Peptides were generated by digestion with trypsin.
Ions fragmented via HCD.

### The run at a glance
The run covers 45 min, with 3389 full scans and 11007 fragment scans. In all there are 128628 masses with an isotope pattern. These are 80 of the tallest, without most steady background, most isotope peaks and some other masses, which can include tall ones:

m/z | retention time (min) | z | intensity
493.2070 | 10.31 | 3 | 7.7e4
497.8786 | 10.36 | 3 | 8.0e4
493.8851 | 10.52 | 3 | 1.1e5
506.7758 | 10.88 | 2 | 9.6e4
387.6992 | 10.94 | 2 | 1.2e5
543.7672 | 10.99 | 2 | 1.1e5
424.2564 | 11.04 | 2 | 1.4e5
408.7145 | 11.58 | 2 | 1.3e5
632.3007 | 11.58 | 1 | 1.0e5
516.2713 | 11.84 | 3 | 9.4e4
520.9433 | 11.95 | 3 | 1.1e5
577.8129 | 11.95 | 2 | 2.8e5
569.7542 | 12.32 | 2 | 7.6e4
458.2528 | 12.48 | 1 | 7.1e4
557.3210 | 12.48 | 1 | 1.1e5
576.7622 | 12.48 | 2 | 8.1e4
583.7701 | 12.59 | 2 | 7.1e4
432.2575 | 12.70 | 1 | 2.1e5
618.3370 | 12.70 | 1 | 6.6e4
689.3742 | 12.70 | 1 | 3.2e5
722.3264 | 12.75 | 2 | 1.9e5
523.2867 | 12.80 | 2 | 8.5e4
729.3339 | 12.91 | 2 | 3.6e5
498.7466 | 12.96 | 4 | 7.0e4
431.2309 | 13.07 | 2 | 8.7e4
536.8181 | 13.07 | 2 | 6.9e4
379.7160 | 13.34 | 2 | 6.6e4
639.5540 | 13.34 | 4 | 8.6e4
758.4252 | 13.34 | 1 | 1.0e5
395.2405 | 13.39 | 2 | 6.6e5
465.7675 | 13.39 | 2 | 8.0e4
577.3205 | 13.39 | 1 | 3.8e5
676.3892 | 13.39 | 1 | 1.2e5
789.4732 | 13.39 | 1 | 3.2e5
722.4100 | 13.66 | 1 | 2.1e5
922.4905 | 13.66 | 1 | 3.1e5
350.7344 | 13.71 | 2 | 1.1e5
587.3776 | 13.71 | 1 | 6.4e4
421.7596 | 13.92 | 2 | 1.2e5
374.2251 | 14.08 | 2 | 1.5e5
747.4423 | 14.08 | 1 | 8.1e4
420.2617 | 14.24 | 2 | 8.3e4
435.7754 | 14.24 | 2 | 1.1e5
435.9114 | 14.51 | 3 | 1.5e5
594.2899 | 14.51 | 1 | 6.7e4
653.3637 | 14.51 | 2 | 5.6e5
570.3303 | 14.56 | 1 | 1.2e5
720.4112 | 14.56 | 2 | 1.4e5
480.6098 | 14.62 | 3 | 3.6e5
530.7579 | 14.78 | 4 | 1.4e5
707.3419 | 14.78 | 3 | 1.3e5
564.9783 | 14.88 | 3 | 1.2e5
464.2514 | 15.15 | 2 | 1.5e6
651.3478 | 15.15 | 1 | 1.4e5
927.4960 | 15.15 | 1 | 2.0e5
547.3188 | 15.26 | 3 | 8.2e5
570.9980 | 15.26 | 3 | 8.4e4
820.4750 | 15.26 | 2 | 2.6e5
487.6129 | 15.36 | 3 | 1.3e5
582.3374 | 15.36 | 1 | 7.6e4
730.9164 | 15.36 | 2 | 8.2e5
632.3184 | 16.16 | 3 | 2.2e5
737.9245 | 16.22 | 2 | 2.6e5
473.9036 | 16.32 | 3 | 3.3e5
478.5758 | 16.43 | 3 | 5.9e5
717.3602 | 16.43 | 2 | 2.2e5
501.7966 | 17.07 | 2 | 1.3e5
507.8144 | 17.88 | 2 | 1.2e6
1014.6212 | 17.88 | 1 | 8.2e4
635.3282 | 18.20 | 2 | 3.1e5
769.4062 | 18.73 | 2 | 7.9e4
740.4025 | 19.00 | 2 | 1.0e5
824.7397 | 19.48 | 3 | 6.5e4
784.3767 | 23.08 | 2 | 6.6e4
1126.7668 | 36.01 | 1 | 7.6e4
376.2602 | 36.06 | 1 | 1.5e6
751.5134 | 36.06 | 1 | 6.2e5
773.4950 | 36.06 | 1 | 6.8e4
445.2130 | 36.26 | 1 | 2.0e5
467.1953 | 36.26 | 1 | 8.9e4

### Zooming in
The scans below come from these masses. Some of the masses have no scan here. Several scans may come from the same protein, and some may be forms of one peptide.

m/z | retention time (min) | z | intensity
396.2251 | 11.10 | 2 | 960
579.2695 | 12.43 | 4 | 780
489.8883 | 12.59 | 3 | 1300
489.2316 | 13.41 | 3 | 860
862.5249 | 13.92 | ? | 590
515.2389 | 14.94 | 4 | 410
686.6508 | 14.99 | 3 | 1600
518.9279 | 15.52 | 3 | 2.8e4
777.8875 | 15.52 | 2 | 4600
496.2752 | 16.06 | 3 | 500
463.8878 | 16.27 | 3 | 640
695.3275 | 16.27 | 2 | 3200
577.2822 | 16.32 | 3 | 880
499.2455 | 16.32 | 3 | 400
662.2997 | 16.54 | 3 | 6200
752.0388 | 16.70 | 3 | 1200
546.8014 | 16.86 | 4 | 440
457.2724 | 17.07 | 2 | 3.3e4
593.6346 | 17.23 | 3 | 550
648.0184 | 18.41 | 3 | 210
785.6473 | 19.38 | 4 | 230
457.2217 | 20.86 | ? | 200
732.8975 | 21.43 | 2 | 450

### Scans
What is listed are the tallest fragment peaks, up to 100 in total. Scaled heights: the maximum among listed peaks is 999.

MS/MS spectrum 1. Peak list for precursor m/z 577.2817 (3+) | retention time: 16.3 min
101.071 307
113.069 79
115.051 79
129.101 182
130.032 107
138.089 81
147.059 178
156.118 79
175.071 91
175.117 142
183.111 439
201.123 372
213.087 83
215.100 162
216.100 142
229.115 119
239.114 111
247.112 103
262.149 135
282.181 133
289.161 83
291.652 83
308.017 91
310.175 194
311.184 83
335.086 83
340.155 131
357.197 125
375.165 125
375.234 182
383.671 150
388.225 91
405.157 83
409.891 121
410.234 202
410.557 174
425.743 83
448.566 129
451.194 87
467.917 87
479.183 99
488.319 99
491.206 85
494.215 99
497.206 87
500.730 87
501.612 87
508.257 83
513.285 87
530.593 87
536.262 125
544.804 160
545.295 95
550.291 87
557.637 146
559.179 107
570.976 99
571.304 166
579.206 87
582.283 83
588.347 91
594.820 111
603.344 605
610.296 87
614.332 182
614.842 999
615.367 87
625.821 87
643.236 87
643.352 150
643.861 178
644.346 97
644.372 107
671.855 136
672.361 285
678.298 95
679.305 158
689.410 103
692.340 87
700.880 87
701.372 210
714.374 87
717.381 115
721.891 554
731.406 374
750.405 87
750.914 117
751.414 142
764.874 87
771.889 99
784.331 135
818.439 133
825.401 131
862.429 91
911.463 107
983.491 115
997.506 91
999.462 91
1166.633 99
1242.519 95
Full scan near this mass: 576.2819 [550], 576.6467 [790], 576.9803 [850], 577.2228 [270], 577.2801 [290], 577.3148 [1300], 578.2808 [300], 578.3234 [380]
Hits:
* VM(ox)SYIC(pam)SQQDILSR | 85%
* anything else | 15%
Assignments: 175.117 [y1] | 262.149 [y2] | 375.234 [y3] | 488.319 [y4] | 603.344 [y5] | 731.406 [y6] | 247.112 [b2] | 497.206 [b4] | 610.296 [b5] | 784.331 [b6] | 1242.519 [b10] | 714.374 [y6-NH3] | 357.197 [y6-H2O 2+] | 183.111 [b2-CH4SO] | 101.071 [Imm-Q]

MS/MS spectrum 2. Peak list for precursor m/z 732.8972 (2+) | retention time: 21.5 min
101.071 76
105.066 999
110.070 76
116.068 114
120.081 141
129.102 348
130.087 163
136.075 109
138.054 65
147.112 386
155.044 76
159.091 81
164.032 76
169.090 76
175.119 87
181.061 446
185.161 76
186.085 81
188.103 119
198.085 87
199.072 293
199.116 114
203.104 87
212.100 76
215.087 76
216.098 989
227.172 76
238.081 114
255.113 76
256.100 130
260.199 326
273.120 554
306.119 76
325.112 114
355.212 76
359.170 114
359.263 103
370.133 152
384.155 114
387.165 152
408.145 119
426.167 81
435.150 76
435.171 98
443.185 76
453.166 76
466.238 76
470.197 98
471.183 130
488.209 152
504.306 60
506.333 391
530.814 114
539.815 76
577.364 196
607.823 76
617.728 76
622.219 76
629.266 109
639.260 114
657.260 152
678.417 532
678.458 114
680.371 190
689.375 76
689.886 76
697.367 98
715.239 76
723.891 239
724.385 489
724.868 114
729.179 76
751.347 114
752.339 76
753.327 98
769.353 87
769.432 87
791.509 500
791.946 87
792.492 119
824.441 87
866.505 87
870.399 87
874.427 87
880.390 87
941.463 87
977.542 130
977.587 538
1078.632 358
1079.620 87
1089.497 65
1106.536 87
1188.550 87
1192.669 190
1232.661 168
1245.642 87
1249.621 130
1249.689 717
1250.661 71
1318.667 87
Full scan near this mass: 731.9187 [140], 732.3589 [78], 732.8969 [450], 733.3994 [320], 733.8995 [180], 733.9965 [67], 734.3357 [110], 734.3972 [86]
Hits:
* SQGNTWLTAFVLK | 99%
Assignments: 147.112 [y1] | 260.199 [y2] | 359.263 [y3] | 506.333 [y4] | 577.364 [y5] | 678.417 [y6] | 791.509 [y7] | 977.587 [y8] | 1078.632 [y9] | 539.815 [y9 2+] | 1192.669 [y10] | 1249.689 [y11] | 689.375 [y12 2+] | 216.098 [b2] | 273.120 [b3] | 387.165 [b4] | 488.209 [b5] | 1106.536 [b10] | 1318.667 [b12] | 129.102 [y1-H2O] | 130.087 [y1-NH3] | 530.814 [y9-H2O 2+] | 1232.661 [y11-NH3] | 680.371 [y12-H2O 2+] | 198.085 [b2-H2O] | 199.072 [b2-NH3] | 255.113 [b3-H2O] | 370.133 [b4-NH3] | 470.197 [b5-H2O] | 471.183 [b5-NH3] | 657.260 [b6-NH3] | 769.353 [b7-H2O] | 870.399 [b8-H2O] | 941.463 [b9-H2O] | 1089.497 [b10-NH3] | 1188.550 [b11-NH3] | 188.103 [a2] | 723.891 [precursor-H2O 2+] | 724.385 [precursor-NH3 2+] | 101.071 [Imm-Q] | 120.081 [Imm-F] | 159.091 [Imm-W]

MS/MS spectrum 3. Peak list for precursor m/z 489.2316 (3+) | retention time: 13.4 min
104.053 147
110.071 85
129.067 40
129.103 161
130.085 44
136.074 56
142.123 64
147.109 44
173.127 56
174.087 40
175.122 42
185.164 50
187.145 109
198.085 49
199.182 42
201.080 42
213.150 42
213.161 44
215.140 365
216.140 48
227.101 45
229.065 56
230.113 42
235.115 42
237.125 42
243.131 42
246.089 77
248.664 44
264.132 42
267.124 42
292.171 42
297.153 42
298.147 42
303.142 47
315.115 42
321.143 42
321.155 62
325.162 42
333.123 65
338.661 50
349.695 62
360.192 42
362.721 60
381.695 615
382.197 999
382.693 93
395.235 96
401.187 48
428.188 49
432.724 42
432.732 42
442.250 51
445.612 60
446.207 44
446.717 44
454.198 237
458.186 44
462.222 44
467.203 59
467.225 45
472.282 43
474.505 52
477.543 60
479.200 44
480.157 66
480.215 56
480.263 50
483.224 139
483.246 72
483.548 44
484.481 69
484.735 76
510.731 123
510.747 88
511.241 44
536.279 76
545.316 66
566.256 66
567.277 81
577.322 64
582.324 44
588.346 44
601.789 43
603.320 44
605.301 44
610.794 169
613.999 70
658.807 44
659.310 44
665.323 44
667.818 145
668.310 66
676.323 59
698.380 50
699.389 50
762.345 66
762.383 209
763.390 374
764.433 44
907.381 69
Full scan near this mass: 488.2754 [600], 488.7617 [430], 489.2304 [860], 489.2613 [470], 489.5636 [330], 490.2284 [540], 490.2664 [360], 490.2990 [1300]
Hits:
* MNSLLGC(pam)APHQHS | 35%
* anything else | 65%
Assignments: 303.142 [y5 2+] | 676.323 [y6] | 338.661 [y6 2+] | 907.381 [y8] | 454.198 [y8 2+] | 510.731 [y9 2+] | 567.277 [y10 2+] | 610.794 [y11 2+] | 667.818 [y12 2+] | 246.089 [b2] | 333.123 [b3] | 446.207 [b4] | 601.789 [y11-H2O 2+] | 658.807 [y12-H2O 2+] | 659.310 [y12-NH3 2+] | 229.065 [b2-NH3] | 315.115 [b3-H2O] | 428.188 [b4-H2O] | 483.224 [precursor-H2O 3+] | 483.548 [precursor-NH3 3+] | 104.053 [Imm-M] | 110.071 [Imm-H]

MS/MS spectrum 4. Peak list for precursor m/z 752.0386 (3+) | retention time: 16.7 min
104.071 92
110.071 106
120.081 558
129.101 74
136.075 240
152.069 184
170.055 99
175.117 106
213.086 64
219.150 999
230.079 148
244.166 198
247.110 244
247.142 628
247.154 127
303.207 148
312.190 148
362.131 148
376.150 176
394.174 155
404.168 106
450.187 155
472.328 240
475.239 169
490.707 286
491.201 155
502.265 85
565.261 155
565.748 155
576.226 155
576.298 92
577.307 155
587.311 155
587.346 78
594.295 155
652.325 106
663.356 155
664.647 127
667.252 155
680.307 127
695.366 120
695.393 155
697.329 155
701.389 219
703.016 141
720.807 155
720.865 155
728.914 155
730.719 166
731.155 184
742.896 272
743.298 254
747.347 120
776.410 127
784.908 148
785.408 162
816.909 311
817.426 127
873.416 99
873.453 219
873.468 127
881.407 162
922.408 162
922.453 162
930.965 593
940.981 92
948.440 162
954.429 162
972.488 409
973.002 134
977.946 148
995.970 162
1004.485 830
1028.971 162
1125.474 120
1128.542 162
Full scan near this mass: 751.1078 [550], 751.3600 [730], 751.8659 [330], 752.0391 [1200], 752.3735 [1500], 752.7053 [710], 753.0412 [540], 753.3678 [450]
Hits:
* FVM(ox)DIQDRGM(ox)TNINDALLR | 99%
Assignments: 175.117 [y1] | 472.328 [y4] | 587.346 [y5] | 701.389 [y6] | 695.366 [y12 2+] | 816.909 [y14 2+] | 873.453 [y15 2+] | 930.965 [y16 2+] | 1004.485 [y17 2+] | 247.142 [b2] | 394.174 [b3] | 720.807 [b12 2+] | 784.908 [y14-CH4SO 2+] | 922.453 [y16-NH3 2+] | 995.970 [y17-NH3 2+] | 491.201 [b4-H2O] | 219.150 [a2] | 376.150 [int M(ox)DI] | 120.081 [Imm-F] | 785.408 [y14-CH4SO 2+ 13C]

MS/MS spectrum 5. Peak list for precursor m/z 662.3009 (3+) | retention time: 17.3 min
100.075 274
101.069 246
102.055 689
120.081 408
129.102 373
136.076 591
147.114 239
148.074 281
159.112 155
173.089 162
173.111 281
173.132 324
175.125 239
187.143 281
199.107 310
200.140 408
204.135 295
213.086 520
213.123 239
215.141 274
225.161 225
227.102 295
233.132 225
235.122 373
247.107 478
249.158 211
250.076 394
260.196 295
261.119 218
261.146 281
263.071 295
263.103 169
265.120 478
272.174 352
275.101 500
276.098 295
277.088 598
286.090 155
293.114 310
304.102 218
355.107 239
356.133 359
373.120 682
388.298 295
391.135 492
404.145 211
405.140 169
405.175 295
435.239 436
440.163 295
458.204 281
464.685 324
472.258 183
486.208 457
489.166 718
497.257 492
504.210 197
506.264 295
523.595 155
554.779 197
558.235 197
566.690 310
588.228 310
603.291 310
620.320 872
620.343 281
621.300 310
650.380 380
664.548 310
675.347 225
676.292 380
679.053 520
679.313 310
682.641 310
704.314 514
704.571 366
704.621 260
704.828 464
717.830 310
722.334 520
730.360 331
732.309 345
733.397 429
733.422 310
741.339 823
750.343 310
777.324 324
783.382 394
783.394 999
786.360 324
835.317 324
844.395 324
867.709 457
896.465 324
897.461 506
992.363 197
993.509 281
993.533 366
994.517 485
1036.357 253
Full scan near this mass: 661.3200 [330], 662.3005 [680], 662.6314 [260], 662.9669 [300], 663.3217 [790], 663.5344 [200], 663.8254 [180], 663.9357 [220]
Hits:
* E(me)C(cam)SIPEM(ox)DPYLNAYPR | 90%
Assignments: 272.174 [y2] | 435.239 [y3] | 506.264 [y4] | 620.320 [y5] | 733.397 [y6] | 896.465 [y7] | 993.509 [y8] | 497.257 [y8 2+] | 554.779 [y9 2+] | 741.339 [y12 2+] | 304.102 [b2] | 391.135 [b3] | 504.210 [b4] | 992.363 [b8] | 603.291 [y5-NH3] | 286.090 [b2-H2O] | 373.120 [b3-H2O] | 486.208 [b4-H2O] | 276.098 [a2] | 458.204 [int C(cam)SIP] | 489.166 [int PEM(ox)D] | 102.055 [Imm-E] | 136.076 [Imm-Y]

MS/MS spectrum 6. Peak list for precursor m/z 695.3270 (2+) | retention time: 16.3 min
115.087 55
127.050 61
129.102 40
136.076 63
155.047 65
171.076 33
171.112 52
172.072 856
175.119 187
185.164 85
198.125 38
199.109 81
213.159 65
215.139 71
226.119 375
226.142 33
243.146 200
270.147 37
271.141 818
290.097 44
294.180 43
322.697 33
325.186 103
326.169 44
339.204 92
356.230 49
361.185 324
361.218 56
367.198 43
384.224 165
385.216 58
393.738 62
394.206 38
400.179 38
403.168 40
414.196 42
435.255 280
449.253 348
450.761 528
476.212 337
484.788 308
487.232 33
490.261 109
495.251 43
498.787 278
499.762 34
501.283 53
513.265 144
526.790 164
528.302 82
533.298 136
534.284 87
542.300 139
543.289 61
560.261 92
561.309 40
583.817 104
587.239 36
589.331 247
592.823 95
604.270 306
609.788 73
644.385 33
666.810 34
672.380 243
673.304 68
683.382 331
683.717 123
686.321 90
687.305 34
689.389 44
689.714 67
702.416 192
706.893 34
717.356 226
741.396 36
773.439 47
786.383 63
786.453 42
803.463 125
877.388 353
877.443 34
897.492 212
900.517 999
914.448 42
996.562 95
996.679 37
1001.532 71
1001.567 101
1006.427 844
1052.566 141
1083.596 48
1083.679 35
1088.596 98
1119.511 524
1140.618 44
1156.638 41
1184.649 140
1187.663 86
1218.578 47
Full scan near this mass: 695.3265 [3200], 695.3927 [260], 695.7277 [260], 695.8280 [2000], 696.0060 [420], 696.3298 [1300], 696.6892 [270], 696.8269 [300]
Hits:
* GNVLEC(cam)LQDGER | 99%
Assignments: 175.119 [y1] | 361.185 [y3] | 476.212 [y4] | 604.270 [y5] | 717.356 [y6] | 877.388 [y7] | 1006.427 [y8] | 1119.511 [y9] | 560.261 [y9 2+] | 1218.578 [y10] | 609.788 [y10 2+] | 666.810 [y11 2+] | 172.072 [b2] | 271.141 [b3] | 384.224 [b4] | 513.265 [b5] | 673.304 [b6] | 786.383 [b7] | 914.448 [b8] | 587.239 [y5-NH3] | 155.047 [b2-NH3] | 367.198 [b4-NH3] | 495.251 [b5-H2O] | 243.146 [a3] | 356.230 [a4] | 686.321 [precursor-H2O 2+] | 185.164 [int VL-CO] | 213.159 [int VL] | 403.168 [int LEC(cam)] | 414.196 [int LQDG]

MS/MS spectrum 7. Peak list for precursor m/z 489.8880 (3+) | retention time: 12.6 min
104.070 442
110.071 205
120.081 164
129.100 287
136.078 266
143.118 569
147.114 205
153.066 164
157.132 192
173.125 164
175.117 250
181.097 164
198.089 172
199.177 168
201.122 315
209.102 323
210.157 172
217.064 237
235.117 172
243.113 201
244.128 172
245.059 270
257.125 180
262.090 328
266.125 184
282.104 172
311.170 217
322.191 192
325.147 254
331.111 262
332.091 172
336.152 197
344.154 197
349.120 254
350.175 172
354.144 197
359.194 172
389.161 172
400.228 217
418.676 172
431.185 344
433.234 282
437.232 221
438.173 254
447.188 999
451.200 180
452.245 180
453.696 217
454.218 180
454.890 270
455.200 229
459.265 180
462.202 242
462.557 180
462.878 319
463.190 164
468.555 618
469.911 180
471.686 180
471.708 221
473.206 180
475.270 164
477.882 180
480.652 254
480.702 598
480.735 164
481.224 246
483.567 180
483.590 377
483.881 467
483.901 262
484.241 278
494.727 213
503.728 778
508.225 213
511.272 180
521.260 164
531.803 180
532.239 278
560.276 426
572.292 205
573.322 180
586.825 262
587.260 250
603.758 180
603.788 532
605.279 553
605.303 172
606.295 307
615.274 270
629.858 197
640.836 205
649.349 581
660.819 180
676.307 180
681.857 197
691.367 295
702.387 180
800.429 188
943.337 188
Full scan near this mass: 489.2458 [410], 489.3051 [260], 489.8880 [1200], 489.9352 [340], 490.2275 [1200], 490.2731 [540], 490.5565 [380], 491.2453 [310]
Hits:
* M(ox)NSLLGC(cam)APHQHS | 99%
Assignments: 243.113 [y2] | 508.225 [y4] | 605.279 [y5] | 676.307 [y6] | 418.676 [y7 2+] | 447.188 [y8 2+] | 503.728 [y9 2+] | 560.276 [y10 2+] | 603.788 [y11 2+] | 660.819 [y12 2+] | 262.090 [b2] | 349.120 [b3] | 462.202 [b4] | 354.144 [y3-NH3] | 587.260 [y5-H2O] | 494.727 [y9-H2O 2+] | 198.089 [b2-CH4SO] | 245.059 [b2-NH3] | 331.111 [b3-H2O] | 332.091 [b3-NH3] | 615.274 [b6-NH3] | 468.555 [precursor-CH4SO 3+] | 483.881 [precursor-H2O 3+] | 110.071 [Imm-H]

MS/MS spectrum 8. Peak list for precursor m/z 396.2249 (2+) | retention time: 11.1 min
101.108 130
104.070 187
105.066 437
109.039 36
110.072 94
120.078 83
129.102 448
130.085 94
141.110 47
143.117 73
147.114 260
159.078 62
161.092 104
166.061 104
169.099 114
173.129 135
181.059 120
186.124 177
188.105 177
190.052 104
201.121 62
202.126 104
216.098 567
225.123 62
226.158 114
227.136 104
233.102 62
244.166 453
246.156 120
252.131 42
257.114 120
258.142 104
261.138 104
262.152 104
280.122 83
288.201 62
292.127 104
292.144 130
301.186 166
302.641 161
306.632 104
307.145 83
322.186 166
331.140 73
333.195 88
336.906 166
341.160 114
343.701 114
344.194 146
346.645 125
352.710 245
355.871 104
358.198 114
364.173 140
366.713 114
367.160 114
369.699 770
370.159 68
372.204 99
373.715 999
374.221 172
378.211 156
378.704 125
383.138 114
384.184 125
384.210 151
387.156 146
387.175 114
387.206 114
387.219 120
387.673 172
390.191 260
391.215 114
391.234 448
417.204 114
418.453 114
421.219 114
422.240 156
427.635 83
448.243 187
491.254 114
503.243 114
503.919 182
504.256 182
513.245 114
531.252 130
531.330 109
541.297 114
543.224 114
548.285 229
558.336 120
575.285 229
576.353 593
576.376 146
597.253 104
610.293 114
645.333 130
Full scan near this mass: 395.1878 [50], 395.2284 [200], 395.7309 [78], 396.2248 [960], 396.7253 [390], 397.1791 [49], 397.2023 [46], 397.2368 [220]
Hits: no peptide assigned

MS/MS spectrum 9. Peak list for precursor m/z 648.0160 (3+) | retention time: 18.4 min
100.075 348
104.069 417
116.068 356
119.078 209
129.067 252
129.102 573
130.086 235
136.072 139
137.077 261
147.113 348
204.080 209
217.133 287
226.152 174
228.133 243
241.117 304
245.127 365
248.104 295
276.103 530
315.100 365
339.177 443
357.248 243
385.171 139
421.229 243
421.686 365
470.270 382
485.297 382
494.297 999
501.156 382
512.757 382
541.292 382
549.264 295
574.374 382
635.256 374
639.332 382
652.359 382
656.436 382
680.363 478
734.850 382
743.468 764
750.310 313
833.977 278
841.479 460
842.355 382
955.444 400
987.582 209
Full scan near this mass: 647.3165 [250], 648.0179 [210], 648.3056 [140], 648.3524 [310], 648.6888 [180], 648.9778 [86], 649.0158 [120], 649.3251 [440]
Hits:
* TC(pam)PKPDELPFSTVVPLK | 40%
* anything else | 60%
Assignments: 147.113 [y1] | 357.248 [y3] | 656.436 [y6] | 743.468 [y7] | 987.582 [y9] | 494.297 [y9 2+] | 833.977 [y15 2+] | 276.103 [b2] | 842.355 [b7] | 421.686 [b7 2+] | 955.444 [b8] | 129.102 [y1-H2O] | 130.086 [y1-NH3] | 485.297 [y9-H2O 2+] | 734.850 [b13-H2O 2+] | 248.104 [a2] | 680.363 [int PKPDEL]

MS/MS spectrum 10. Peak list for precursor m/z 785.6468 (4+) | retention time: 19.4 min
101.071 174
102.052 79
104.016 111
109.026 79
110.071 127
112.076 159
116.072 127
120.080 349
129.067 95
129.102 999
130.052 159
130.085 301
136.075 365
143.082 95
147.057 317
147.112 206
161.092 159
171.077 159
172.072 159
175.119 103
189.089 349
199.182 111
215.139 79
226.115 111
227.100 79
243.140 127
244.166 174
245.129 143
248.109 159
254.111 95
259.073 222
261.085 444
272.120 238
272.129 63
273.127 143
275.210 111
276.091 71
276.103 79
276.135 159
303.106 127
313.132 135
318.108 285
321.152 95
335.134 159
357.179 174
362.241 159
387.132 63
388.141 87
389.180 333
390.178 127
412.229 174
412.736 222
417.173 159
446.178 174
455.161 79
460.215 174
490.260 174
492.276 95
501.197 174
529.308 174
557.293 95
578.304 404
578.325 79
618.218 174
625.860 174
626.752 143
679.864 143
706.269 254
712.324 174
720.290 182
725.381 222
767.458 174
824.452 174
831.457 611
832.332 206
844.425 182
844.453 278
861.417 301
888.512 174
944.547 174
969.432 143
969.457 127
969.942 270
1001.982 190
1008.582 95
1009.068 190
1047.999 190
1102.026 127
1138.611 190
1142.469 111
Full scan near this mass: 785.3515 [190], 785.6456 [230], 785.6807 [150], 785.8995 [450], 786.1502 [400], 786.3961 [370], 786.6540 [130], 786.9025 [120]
Hits:
* STTC(pam)QQQM(ox)QELLPAKDIEALFVSESKK | 70%
* anything else | 30%
Assignments: 147.112 [y1] | 275.210 [y2] | 362.241 [y3] | 578.304 [y5] | 824.452 [y7] | 412.736 [y7 2+] | 1008.582 [y9] | 625.860 [y11 2+] | 831.457 [y15 2+] | 944.547 [y17 2+] | 1009.068 [y18 2+] | 189.089 [b2] | 720.290 [b6] | 1001.982 [b17 2+] | 1102.026 [b19 2+] | 129.102 [y1-H2O] | 130.085 [y1-NH3] | 171.077 [b2-H2O] | 272.120 [b3-H2O] | 446.178 [b4-H2O] | 161.092 [a2] | 101.071 [Imm-Q] | 120.080 [Imm-F]

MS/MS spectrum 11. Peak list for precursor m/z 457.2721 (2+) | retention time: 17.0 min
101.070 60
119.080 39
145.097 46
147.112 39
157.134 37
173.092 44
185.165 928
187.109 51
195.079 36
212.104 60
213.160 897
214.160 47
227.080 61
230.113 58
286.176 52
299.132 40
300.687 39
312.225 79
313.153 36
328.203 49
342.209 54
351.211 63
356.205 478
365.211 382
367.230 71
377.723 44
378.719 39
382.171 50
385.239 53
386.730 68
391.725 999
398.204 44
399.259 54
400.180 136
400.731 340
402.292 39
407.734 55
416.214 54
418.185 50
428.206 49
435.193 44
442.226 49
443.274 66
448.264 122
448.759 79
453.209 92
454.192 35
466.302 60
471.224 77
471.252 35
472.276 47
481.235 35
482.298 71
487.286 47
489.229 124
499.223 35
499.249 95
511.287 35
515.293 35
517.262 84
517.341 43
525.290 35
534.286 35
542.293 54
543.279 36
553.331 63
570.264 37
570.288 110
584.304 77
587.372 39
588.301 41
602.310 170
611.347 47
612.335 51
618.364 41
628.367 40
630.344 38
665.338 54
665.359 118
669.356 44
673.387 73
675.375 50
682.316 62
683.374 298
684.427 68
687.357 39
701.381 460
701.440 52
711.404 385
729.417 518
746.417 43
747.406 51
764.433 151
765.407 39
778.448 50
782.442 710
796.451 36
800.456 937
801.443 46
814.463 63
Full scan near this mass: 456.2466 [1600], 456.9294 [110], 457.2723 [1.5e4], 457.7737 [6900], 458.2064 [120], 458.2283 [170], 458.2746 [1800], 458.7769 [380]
Hits: no peptide assigned

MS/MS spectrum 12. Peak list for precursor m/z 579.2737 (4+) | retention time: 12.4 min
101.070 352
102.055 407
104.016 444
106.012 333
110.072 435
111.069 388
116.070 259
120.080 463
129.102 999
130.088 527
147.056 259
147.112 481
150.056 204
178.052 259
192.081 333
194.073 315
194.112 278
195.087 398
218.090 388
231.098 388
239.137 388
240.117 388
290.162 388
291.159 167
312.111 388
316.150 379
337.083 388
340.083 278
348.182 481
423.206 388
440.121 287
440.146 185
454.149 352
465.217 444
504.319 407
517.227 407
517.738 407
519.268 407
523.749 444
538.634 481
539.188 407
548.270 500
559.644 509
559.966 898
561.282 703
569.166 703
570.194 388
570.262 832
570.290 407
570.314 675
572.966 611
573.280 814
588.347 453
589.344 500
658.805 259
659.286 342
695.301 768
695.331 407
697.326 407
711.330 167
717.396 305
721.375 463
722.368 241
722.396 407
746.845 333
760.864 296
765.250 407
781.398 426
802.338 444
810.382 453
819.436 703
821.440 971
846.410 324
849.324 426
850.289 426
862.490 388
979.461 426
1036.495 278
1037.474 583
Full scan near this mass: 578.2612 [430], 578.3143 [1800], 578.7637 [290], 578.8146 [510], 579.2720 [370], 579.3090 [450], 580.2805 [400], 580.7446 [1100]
Hits:
* AFQYHSKEQQC(pam)VVM(ox)AENSK | 30%
* anything else | 70%
Assignments: 147.112 [y1] | 348.182 [y3] | 548.270 [y5] | 695.301 [y6] | 711.330 [b11 2+] | 760.864 [b12 2+] | 810.382 [b13 2+] | 129.102 [y1-H2O] | 130.088 [y1-NH3] | 423.206 [b7-NH3 2+] | 101.070 [Imm-Q] | 102.055 [Imm-E] | 110.072 [Imm-H] | 120.080 [Imm-F]

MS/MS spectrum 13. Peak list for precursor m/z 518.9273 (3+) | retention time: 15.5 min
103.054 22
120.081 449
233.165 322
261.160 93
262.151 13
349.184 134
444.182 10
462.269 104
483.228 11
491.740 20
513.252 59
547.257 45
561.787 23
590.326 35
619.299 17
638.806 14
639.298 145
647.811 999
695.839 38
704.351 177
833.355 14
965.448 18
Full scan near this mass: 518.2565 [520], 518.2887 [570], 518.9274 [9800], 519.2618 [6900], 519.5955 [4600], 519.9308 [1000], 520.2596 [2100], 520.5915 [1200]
Hits:
* FLGDRDFNQLSSR | 99%
Assignments: 262.151 [y2] | 349.184 [y3] | 462.269 [y4] | 590.326 [y5] | 561.787 [y9 2+] | 619.299 [y10 2+] | 647.811 [y11 2+] | 704.351 [y12 2+] | 261.160 [b2] | 965.448 [b8] | 483.228 [b8 2+] | 547.257 [b9 2+] | 639.298 [y11-NH3 2+] | 695.839 [y12-NH3 2+] | 638.806 [b11-NH3 2+] | 233.165 [a2] | 513.252 [precursor-NH3 3+] | 444.182 [int GDRD] | 120.081 [Imm-F]

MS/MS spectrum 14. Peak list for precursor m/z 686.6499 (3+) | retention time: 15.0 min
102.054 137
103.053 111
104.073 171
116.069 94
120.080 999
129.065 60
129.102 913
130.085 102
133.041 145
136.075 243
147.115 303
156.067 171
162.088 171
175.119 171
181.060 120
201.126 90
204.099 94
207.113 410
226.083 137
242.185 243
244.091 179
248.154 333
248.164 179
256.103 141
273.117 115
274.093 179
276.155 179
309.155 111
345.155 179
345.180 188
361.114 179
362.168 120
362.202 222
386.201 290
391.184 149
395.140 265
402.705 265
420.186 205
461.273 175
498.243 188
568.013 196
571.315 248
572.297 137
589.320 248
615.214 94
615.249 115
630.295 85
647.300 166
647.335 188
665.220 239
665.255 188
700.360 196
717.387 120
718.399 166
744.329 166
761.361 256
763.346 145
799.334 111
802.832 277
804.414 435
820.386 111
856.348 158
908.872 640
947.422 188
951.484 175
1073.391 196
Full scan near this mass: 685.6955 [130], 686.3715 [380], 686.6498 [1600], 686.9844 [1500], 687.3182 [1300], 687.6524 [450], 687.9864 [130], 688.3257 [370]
Hits:
* FSGQLNNEGC(cam)FSQQVNTK | 99%
Assignments: 147.115 [y1] | 248.164 [y2] | 362.202 [y3] | 461.273 [y4] | 589.320 [y5] | 717.387 [y6] | 804.414 [y7] | 951.484 [y8] | 763.346 [y13 2+] | 420.186 [b4] | 761.361 [b7] | 947.422 [b9] | 129.102 [y1-H2O] | 130.085 [y1-NH3] | 116.069 [y2-NH3 2+] | 345.180 [y3-NH3] | 571.315 [y5-H2O] | 572.297 [y5-NH3] | 700.360 [y6-NH3] | 630.295 [b6-NH3] | 744.329 [b7-NH3] | 207.113 [a2] | 273.117 [int SGQ] | 386.201 [int SGQL] | 395.140 [int C(cam)FS] | 102.054 [Imm-E] | 120.080 [Imm-F] | 133.041 [Imm-C(cam)]

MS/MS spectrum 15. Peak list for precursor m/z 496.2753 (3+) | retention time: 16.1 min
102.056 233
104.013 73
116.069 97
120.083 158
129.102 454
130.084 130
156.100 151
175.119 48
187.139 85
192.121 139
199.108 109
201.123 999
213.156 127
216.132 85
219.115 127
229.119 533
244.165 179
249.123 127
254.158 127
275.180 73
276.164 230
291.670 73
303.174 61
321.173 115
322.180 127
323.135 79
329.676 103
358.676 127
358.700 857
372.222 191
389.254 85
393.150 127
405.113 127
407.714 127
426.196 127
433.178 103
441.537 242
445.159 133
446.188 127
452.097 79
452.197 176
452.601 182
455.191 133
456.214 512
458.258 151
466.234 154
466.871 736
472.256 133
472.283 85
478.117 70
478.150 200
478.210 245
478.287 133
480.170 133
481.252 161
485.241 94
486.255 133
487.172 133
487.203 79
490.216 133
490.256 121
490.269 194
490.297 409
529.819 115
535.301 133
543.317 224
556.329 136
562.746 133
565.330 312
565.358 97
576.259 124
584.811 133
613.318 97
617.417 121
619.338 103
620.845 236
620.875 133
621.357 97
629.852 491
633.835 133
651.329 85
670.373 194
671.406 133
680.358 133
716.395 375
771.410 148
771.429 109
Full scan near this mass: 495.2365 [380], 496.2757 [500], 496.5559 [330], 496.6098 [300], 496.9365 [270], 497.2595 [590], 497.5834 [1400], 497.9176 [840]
Hits:
* DLEAKLTPETLTR | 99%
Assignments: 175.119 [y1] | 276.164 [y2] | 389.254 [y3] | 490.297 [y4] | 619.338 [y5] | 716.395 [y6] | 358.700 [y6 2+] | 529.819 [y9 2+] | 565.330 [y10 2+] | 629.852 [y11 2+] | 229.119 [b2] | 670.373 [b6] | 771.429 [b7] | 372.222 [y3-NH3] | 472.283 [y4-H2O] | 556.329 [y10-H2O 2+] | 620.845 [y11-H2O 2+] | 490.256 [b9-H2O 2+] | 201.123 [a2] | 490.269 [precursor-H2O 3+] | 102.056 [Imm-E]

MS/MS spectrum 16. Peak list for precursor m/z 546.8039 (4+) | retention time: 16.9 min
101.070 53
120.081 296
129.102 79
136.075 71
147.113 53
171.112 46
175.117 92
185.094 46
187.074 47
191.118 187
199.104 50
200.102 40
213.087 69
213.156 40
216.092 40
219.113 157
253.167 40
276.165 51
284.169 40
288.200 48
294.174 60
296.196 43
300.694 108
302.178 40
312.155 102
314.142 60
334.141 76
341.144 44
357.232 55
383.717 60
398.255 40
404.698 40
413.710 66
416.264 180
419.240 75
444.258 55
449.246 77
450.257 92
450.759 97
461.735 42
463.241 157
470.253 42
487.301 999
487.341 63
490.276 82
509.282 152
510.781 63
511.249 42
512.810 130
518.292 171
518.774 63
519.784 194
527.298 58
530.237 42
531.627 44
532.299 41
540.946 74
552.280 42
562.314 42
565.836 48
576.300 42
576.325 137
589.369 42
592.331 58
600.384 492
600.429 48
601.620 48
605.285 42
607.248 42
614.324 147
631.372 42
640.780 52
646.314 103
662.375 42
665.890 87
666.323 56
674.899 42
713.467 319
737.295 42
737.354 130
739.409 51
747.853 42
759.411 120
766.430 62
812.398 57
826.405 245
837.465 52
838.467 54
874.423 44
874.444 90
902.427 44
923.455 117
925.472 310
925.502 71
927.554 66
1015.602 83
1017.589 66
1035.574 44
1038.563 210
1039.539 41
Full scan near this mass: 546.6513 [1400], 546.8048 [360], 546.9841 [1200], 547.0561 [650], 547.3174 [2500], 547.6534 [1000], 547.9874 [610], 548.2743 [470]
Hits:
* RHPVLYAPTILSVANQYNK | 99%
Assignments: 147.113 [y1] | 552.280 [y4] | 666.323 [y5] | 737.354 [y6] | 923.455 [y8] | 518.774 [y9 2+] | 766.430 [b6] | 383.717 [b6 2+] | 837.465 [b7] | 419.240 [b7 2+] | 1035.574 [b9] | 518.292 [b9 2+] | 631.372 [b11 2+] | 674.899 [b12 2+] | 450.257 [b12 3+] | 129.102 [y1-H2O] | 509.282 [b9-H2O 2+] | 565.836 [b10-H2O 2+] | 665.890 [b12-H2O 2+] | 101.070 [Imm-Q] | 136.075 [Imm-Y] | 838.467 [b7 13C]

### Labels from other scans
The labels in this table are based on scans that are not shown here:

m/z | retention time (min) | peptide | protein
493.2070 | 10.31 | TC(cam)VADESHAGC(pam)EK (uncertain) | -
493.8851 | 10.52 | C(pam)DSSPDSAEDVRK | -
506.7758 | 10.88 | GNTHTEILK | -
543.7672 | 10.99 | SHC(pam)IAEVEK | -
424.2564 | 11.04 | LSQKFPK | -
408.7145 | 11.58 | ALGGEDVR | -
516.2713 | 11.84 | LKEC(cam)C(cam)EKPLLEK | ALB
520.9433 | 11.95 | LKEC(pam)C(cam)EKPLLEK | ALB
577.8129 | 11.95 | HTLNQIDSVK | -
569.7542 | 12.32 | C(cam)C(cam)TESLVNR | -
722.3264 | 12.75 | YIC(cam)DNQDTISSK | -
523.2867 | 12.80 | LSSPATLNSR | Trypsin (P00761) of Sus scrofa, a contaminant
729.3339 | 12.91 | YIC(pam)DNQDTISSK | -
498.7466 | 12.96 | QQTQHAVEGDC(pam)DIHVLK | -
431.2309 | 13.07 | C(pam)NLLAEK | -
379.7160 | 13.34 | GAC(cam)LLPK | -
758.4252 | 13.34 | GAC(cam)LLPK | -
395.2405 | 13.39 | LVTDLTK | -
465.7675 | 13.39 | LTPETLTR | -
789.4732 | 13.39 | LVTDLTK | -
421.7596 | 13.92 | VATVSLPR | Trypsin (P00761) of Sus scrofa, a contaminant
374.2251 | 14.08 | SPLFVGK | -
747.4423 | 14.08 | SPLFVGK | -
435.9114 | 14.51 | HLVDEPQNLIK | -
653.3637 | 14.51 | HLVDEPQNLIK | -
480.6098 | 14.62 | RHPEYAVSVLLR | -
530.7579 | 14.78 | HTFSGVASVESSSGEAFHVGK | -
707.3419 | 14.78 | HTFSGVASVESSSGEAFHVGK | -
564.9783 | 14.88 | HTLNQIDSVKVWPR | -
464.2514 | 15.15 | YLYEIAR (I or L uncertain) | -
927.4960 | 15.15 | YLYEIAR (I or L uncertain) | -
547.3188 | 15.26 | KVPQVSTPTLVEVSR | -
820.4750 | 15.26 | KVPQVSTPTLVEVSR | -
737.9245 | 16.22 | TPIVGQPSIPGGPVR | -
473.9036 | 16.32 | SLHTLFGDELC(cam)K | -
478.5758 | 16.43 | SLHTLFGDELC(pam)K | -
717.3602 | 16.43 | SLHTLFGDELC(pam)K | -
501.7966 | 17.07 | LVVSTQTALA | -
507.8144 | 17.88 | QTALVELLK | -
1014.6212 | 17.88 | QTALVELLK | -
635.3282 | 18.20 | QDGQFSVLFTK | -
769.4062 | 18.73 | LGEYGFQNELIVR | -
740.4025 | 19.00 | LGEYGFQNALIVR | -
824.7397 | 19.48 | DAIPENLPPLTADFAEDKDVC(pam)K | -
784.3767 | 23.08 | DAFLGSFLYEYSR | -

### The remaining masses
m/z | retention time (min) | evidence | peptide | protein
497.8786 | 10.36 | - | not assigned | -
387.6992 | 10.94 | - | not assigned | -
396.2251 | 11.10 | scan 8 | not assigned | -
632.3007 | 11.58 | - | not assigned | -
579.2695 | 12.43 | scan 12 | AFQYHSKEQQC(pam)VVM(ox)AENSK (only a guess) | -
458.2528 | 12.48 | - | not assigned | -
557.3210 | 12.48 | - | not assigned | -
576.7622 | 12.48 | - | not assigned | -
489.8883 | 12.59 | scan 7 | M(ox)NSLLGC(cam)APHQHS | -
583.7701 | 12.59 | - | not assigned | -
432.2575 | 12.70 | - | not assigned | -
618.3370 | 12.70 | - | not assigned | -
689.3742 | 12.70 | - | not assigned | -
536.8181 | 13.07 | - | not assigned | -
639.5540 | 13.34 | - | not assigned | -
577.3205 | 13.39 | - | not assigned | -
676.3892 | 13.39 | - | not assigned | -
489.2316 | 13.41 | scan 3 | MNSLLGC(pam)APHQHS (only a guess) | -
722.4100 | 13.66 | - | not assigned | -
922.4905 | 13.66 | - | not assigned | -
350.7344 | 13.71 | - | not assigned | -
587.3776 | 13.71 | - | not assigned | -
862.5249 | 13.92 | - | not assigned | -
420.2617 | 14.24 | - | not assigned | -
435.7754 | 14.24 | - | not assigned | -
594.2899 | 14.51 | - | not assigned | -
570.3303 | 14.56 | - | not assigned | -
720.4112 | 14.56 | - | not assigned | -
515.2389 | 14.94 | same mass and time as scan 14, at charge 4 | FSGQLNNEGC(cam)FSQQVNTK | -
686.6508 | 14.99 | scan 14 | FSGQLNNEGC(cam)FSQQVNTK | -
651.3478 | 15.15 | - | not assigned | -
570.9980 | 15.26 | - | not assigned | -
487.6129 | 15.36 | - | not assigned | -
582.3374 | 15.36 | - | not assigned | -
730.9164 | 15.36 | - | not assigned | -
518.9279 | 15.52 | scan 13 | FLGDRDFNQLSSR | -
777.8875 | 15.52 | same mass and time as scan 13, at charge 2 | FLGDRDFNQLSSR | -
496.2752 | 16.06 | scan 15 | DLEAKLTPETLTR | -
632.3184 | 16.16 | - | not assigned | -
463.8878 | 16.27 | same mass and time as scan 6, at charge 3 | GNVLEC(cam)LQDGER | -
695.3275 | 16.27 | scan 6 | GNVLEC(cam)LQDGER | -
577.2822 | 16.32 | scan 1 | VM(ox)SYIC(pam)SQQDILSR | -
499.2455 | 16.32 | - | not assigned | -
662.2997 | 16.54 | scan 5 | E(me)C(cam)SIPEM(ox)DPYLNAYPR | -
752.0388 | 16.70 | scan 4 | FVM(ox)DIQDRGM(ox)TNINDALLR | -
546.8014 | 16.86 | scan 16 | RHPVLYAPTILSVANQYNK | -
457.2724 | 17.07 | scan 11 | not assigned | -
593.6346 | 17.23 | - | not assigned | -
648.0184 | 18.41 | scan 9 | TC(pam)PKPDELPFSTVVPLK (only a guess) | -
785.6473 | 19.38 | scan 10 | STTC(pam)QQQM(ox)QELLPAKDIEALFVSESKK (uncertain) | -
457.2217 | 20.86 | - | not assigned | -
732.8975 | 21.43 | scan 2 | SQGNTWLTAFVLK | -
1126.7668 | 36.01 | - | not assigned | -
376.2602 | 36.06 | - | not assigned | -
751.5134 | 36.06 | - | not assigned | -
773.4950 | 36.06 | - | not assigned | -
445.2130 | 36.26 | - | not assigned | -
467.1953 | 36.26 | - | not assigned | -